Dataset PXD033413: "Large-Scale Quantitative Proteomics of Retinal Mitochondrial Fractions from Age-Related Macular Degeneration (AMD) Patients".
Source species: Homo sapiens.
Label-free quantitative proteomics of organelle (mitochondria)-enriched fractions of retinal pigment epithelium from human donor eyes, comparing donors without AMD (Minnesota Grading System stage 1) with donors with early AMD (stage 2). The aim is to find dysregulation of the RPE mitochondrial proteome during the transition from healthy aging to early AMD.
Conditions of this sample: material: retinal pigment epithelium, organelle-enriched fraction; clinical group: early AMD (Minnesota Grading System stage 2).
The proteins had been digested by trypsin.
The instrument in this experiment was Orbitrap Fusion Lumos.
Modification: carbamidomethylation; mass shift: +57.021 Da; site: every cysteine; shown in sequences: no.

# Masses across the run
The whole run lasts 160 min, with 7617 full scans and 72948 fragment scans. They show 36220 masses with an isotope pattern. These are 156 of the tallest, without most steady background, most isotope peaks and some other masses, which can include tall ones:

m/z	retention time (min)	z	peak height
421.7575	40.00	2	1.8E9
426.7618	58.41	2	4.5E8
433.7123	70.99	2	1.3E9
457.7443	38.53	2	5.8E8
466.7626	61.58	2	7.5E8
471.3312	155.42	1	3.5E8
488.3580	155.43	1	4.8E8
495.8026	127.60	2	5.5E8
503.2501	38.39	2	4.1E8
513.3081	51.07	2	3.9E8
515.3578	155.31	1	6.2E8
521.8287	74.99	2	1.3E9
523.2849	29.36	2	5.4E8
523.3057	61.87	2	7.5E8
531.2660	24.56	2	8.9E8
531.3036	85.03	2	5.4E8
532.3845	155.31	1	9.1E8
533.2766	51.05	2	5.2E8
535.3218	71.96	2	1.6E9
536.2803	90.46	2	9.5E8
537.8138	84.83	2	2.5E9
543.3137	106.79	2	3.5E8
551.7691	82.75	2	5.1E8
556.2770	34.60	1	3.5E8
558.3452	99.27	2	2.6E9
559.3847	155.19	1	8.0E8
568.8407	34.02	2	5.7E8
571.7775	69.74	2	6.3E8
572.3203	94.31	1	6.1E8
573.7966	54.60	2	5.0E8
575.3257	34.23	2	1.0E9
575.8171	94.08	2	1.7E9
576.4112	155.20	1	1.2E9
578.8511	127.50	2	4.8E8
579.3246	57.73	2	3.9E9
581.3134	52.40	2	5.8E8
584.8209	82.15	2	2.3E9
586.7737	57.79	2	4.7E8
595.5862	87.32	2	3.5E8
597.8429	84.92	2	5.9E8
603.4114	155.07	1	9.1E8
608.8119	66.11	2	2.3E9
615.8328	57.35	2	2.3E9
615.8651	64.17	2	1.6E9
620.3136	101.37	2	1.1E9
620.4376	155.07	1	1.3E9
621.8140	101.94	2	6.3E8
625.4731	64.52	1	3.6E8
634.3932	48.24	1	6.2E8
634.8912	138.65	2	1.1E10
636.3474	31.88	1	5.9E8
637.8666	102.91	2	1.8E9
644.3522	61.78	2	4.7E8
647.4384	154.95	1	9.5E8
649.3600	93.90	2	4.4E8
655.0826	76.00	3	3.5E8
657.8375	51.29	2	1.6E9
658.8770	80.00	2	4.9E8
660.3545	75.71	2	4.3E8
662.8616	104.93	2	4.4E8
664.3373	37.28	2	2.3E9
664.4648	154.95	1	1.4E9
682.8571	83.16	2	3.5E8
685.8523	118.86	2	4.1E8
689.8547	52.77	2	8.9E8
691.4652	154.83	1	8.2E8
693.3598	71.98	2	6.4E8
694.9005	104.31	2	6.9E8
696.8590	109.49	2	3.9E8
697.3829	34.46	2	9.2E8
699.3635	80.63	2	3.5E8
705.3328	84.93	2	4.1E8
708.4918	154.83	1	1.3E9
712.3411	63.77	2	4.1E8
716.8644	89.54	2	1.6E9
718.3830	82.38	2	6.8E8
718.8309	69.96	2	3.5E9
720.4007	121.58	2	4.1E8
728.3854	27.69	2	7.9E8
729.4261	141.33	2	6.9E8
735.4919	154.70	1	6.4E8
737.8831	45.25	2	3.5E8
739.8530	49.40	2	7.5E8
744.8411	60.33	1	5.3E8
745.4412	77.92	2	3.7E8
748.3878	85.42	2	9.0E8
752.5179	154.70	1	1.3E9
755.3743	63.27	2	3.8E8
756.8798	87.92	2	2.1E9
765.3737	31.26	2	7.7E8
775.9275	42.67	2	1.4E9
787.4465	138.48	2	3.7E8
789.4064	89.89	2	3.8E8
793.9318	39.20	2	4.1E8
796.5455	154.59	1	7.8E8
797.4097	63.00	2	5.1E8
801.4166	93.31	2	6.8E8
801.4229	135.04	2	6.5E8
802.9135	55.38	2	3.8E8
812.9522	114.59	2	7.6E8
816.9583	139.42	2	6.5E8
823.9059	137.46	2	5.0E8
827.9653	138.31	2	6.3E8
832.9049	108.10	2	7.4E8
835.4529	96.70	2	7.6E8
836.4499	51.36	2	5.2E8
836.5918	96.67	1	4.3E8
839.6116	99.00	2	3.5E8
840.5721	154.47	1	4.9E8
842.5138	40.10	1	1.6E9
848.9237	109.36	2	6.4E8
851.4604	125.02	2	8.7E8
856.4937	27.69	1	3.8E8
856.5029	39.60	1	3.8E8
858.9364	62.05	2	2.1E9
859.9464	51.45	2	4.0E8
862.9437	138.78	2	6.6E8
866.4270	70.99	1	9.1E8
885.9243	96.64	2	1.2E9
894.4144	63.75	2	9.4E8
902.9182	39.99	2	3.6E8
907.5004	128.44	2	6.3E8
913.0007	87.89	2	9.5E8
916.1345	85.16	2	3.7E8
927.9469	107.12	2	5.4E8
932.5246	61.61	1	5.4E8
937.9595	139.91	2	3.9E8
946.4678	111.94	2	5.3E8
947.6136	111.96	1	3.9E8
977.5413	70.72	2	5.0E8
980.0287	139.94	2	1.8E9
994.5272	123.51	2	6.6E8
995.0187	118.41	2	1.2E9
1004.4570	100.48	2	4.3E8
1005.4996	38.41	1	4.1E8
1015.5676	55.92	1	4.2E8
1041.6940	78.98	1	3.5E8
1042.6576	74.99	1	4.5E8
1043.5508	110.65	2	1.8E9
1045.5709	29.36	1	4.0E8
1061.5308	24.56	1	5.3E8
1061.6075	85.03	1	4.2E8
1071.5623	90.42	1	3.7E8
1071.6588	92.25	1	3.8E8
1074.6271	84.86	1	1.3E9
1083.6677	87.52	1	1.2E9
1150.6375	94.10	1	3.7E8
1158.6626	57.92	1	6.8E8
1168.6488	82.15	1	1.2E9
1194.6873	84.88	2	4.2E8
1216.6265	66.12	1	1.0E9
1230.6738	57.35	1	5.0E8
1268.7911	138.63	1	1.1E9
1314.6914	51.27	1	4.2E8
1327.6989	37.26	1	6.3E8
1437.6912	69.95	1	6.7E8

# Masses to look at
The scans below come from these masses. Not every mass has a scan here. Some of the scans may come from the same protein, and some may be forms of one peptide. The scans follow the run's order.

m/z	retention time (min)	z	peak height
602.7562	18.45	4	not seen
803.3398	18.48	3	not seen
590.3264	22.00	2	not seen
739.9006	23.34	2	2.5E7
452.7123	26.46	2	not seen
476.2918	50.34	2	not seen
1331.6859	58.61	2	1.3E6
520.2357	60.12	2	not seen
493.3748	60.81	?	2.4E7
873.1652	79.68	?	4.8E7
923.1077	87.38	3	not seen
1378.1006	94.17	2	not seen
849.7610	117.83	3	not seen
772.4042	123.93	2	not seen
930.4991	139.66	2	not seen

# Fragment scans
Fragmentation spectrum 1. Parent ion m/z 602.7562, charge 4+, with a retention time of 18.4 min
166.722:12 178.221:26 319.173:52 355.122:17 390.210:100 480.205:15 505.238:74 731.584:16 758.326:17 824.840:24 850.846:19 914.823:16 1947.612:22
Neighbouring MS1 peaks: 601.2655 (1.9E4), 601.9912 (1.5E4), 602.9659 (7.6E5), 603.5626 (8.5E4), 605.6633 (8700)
Peptide call: ENEDGKEKEEENTDANADAGSR, probability 0.60
From: Transient receptor potential cation channel subfamily M member 1 (TRPM1, Q7Z4N2), if the peptide is right
What each peak is: 319.173 y3; 390.210 y4; 505.238 y5; 480.205 y10-H2O 2+; 355.122 b3-H2O; 850.846 b15-H2O 2+

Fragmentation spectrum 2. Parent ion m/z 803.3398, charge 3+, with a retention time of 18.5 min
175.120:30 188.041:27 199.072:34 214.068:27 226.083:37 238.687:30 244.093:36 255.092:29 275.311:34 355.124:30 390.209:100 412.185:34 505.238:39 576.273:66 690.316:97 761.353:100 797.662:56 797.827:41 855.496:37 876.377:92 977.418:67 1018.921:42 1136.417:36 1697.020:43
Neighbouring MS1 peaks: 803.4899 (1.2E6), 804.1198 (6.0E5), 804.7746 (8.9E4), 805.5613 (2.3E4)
Peptide call: ENEDGKEKEEENTDANADAGSR, probability 0.90
From: Transient receptor potential cation channel subfamily M member 1 (TRPM1, Q7Z4N2)
What each peak is: 175.120 y1; 390.209 y4; 505.238 y5; 576.273 y6; 690.316 y7; 761.353 y8; 876.377 y9; 977.418 y10; 244.093 b2; 226.083 b2-H2O; 355.124 b3-H2O; 797.662 precursor-NH3 3+

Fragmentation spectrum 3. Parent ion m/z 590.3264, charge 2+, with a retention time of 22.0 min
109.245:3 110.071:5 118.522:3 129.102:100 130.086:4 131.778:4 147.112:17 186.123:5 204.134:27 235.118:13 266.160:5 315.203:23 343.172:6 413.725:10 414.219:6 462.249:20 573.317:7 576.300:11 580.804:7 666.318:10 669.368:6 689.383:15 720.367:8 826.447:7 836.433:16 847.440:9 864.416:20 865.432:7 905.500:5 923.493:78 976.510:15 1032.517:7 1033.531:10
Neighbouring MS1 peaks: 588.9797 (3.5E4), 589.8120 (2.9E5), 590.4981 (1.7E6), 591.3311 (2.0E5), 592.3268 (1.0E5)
Peptide call: GAKPHITAAEGK, probability 0.99
From: MICOS complex subunit MIC60 (IMMT, Q16891)
What each peak is: 147.112 y1; 204.134 y2; 576.300 y6; 689.383 y7; 826.447 y8; 413.725 y8 2+; 923.493 y9; 462.249 y9 2+; 976.510 b10; 1033.531 b11; 129.102 y1-H2O; 130.086 y1-NH3; 186.123 y2-H2O; 235.118 internal PH; 110.071 H immonium

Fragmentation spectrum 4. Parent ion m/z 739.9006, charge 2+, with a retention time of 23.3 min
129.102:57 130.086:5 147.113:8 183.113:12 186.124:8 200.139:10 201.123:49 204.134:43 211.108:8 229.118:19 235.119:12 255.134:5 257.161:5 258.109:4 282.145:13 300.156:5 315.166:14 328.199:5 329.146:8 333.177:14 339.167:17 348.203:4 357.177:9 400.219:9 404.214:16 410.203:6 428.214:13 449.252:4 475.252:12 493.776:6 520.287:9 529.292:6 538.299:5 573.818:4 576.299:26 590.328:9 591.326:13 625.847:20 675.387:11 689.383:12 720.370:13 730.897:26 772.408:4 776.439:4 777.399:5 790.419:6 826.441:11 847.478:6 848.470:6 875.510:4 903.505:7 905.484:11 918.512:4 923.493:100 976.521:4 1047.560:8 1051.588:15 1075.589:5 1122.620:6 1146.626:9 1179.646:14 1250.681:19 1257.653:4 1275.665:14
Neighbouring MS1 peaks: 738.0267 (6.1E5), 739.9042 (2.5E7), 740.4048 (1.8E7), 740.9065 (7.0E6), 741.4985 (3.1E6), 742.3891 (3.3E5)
Relative to scan 3, this peptide measures about 299.15 Da heavier. Shared peaks include scan 3's y1, y2, y6, y7, y8 and y9. Moved by the same mass: scan 3's b10 to 1275.665 (b13 here).
Peptide call: EVAGAKPHITAAEGK, probability 0.99
From: MICOS complex subunit MIC60 (IMMT, Q16891)
What each peak is: 147.113 y1; 204.134 y2; 333.177 y3; 404.214 y4; 475.252 y5; 576.299 y6; 689.383 y7; 826.441 y8; 923.493 y9; 1051.588 y10; 1122.620 y11; 1179.646 y12; 590.328 y12 2+; 1250.681 y13; 625.847 y13 2+; 675.387 y14 2+; 229.118 b2; 300.156 b3; 357.177 b4; 428.214 b5; 790.419 b8; 903.505 b9; 1075.589 b11; 538.299 b11 2+; 1146.626 b12; 573.818 b12 2+; 1275.665 b13; 129.102 y1-H2O; 130.086 y1-NH3; 186.124 y2-H2O; 315.166 y3-H2O; 905.484 y9-H2O; 211.108 b2-H2O; 282.145 b3-H2O; 339.167 b4-H2O; 410.203 b5-H2O; 772.408 b8-H2O; 493.776 b10-H2O 2+; 529.292 b11-H2O 2+; 1257.653 b13-H2O; 201.123 a2; 400.219 a5; 875.510 a9; 730.897 precursor-H2O 2+; 200.139 internal AK; 235.119 internal PH; 257.161 internal GAK; 258.109 internal AEG; 328.199 internal AGAK; 329.146 internal AAEG; 348.203 internal PHI; 449.252 internal PHIT; 520.287 internal PHITA; 591.326 internal PHITAA

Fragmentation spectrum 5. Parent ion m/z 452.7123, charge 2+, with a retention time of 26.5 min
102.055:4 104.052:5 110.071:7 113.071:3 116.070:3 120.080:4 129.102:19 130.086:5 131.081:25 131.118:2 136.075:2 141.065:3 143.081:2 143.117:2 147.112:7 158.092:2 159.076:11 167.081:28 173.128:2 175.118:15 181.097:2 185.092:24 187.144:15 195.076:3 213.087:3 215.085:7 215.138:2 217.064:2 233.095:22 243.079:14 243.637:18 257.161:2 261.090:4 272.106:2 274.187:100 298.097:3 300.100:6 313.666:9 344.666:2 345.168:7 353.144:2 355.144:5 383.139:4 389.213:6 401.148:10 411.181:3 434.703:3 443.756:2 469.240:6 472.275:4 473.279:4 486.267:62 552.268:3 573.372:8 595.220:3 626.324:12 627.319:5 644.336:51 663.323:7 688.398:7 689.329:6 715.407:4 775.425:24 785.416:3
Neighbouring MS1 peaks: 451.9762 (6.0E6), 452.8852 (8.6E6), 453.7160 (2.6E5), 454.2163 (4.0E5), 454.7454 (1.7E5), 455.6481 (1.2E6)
Peptide call: EMGTPDVR, probability 0.99
From: Large ribosomal subunit protein eL31 (RPL31, P62899)
What each peak is: 175.118 y1; 274.187 y2; 389.213 y3; 486.267 y4; 243.637 y4 2+; 644.336 y6; 261.090 b2; 158.092 y1-NH3; 257.161 y2-NH3; 469.240 y4-NH3; 626.324 y6-H2O; 313.666 y6-H2O 2+; 243.079 b2-H2O; 300.100 b3-H2O; 401.148 b4-H2O; 102.055 a1; 233.095 a2; 131.081 internal GT-CO; 141.065 internal GT-H2O; 159.076 internal GT; 185.092 internal PD-CO; 213.087 internal PD; 104.052 M immonium

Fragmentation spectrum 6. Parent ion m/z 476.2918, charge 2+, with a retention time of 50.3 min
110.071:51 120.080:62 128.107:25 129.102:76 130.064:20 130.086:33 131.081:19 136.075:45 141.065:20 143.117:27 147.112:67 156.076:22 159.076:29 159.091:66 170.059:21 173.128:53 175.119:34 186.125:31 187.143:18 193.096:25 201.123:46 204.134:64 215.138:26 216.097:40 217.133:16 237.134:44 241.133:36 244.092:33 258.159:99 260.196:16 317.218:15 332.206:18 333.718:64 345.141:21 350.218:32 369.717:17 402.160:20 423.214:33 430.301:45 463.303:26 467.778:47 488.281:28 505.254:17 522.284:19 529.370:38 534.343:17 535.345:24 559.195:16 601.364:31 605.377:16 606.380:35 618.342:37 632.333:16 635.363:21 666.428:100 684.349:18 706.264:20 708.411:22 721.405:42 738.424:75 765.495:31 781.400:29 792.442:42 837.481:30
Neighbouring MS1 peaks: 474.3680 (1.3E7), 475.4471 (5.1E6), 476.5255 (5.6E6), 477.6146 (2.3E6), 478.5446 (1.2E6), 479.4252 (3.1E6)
Peptide call: WVHVLIGK, probability 0.99
From: N-acylethanolamine-hydrolyzing acid amidase (NAAA, Q02083)
What each peak is: 147.112 y1; 204.134 y2; 317.218 y3; 430.301 y4; 529.370 y5; 666.428 y6; 333.718 y6 2+; 765.495 y7; 423.214 b3; 522.284 b4; 635.363 b5; 129.102 y1-H2O; 130.086 y1-NH3; 186.125 y2-H2O; 258.159 a2; 467.778 precursor-NH3 2+; 350.218 internal HVL; 463.303 internal HVLI; 110.071 H immonium; 159.091 W immonium

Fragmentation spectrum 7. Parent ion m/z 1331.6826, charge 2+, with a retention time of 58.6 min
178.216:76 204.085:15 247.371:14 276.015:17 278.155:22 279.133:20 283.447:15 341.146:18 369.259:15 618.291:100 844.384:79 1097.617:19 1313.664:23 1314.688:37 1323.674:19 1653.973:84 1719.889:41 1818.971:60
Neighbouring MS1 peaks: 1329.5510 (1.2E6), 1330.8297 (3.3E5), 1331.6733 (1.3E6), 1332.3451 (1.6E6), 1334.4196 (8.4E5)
Peptide call: VLRPQVTAVAQQNQGEVPEPQDMK, probability 0.60
From: Cytoplasmic dynein 1 heavy chain 1 (DYNC1H1, Q14204), if the peptide is right
What each peak is: 278.155 y2; 618.291 y5; 844.384 y7; 369.259 b3; 1719.889 b16; 1818.971 b17; 341.146 internal PQD

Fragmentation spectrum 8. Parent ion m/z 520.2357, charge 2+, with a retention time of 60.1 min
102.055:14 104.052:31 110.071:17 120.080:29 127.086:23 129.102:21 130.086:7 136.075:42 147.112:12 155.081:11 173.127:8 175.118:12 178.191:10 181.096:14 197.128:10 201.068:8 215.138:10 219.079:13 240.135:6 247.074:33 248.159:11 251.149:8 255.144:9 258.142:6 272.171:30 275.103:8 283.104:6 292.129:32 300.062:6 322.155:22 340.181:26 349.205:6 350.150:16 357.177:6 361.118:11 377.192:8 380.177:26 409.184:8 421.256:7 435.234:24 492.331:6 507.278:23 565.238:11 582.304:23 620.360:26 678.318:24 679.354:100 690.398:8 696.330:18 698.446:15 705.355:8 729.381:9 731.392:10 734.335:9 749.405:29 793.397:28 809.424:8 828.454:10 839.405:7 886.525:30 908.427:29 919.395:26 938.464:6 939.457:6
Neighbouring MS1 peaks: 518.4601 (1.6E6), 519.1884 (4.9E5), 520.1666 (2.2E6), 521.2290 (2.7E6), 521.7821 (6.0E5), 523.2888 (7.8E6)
Peptide call: MDNPFYPR, probability 0.99
From: Protein kinase C theta type (PRKCQ, Q04759)
What each peak is: 175.118 y1; 272.171 y2; 435.234 y3; 582.304 y4; 679.354 y5; 340.181 y5 2+; 793.397 y6; 908.427 y7; 247.074 b2; 361.118 b3; 255.144 y2-NH3; 219.079 a2; 104.052 M immonium; 120.080 F immonium; 136.075 Y immonium

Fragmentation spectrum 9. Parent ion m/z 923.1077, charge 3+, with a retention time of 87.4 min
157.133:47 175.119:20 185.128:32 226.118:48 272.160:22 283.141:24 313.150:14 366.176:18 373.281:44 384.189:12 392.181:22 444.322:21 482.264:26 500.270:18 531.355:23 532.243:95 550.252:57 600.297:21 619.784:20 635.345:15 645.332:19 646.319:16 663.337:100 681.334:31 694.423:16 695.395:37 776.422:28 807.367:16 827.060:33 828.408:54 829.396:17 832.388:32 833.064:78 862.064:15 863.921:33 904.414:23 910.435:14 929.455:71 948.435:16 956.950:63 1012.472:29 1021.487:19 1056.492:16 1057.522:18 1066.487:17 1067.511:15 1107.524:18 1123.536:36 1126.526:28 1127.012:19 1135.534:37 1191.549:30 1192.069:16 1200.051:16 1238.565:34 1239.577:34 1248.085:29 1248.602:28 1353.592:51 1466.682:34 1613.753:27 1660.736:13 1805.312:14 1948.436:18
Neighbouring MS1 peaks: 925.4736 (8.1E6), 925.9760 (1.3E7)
Peptide call: unknown

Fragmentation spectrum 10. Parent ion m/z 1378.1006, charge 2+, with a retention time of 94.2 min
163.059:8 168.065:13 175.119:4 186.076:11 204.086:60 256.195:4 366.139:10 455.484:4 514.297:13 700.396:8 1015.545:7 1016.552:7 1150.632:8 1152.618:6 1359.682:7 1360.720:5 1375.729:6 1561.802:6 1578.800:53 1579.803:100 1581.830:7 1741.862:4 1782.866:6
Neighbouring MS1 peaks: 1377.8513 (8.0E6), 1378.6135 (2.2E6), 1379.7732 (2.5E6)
Peptide call: FN[+1378.4757]VSLDSVPELR picked at isotope +1, probability 0.90
From: N-acylethanolamine-hydrolyzing acid amidase (NAAA, Q02083)
What each peak is: 175.119 y1; 514.297 y4; 700.396 y6; 1015.545 y9; 168.065 HexNAc-2H2O; 186.076 HexNAc-H2O; 204.086 HexNAc; 366.139 HexHexNAc; 1375.729 Y0; 1578.800 Y1; 1016.552 y9 isotope; 1579.803 Y1 isotope

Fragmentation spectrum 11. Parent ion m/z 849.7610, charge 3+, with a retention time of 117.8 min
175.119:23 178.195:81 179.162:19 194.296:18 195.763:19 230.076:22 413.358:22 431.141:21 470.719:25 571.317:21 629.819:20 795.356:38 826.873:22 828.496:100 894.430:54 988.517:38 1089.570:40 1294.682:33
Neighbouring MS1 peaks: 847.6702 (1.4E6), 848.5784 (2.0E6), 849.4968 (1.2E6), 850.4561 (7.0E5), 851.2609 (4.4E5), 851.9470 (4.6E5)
Peptide call: no reliable match

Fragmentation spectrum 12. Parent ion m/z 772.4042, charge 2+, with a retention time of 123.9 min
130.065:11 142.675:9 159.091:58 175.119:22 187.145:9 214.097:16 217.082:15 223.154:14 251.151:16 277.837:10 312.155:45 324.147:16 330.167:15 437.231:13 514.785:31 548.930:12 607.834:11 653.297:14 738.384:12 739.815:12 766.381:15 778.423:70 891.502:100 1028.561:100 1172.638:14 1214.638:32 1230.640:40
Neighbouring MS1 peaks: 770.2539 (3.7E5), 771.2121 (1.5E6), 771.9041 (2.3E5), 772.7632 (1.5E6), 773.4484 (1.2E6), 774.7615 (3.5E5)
Peptide call: DTLWHLFNTLQR, probability 0.99
From: Mitochondrial antiviral-signaling protein (MAVS, Q7Z434)
What each peak is: 175.119 y1; 778.423 y6; 891.502 y7; 1028.561 y8; 514.785 y8 2+; 1214.638 y9; 607.834 y9 2+; 217.082 b2; 330.167 b3; 653.297 b5; 766.381 b6; 312.155 b3-H2O; 223.154 internal HL-CO; 251.151 internal HL; 324.147 internal WH; 437.231 internal LWH; 159.091 W immonium

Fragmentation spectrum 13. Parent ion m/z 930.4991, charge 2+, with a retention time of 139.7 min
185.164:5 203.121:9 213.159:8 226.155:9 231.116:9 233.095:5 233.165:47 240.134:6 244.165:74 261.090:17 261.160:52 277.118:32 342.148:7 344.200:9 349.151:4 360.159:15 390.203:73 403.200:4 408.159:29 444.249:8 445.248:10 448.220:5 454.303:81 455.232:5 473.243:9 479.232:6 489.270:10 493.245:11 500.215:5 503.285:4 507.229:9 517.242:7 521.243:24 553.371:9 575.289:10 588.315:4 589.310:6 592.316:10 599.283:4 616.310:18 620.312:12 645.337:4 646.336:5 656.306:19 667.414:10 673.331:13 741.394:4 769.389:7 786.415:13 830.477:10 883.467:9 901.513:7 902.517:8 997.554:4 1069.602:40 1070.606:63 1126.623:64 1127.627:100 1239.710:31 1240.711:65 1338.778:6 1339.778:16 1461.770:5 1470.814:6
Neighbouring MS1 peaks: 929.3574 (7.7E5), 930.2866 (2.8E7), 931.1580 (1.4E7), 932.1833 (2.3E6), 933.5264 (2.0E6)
Peptide call: unknown

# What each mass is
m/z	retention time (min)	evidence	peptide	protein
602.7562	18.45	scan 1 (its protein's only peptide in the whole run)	ENEDGKEKEEENTDANADAGSR (uncertain)	TRPM1, if the peptide is right (rests on one peptide)
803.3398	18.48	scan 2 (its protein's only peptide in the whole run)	ENEDGKEKEEENTDANADAGSR	TRPM1 (rests on one peptide)
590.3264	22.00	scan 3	GAKPHITAAEGK	IMMT
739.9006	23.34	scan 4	EVAGAKPHITAAEGK	IMMT
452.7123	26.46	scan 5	EMGTPDVR	RPL31
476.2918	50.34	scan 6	WVHVLIGK	NAAA
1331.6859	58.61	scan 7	VLRPQVTAVAQQNQGEVPEPQDMK (uncertain)	DYNC1H1, if the peptide is right
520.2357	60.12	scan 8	MDNPFYPR	PRKCQ
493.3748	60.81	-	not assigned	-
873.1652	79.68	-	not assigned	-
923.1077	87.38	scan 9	not assigned	-
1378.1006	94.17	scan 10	FN[+1378.4757]VSLDSVPELR picked at isotope +1	NAAA
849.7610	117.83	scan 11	not assigned	-
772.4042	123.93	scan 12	DTLWHLFNTLQR	MAVS
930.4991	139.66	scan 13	not assigned	-

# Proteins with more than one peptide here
- Scans 3 and 4: 2 peptides of MICOS complex subunit MIC60 (IMMT, Q16891). These scans cover residues 316-330 of its 758 residues.
- Scans 6 and 10: 2 peptides of N-acylethanolamine-hydrolyzing acid amidase (NAAA, Q02083). These scans cover residues 36-47 and 75-82 of its 359 residues.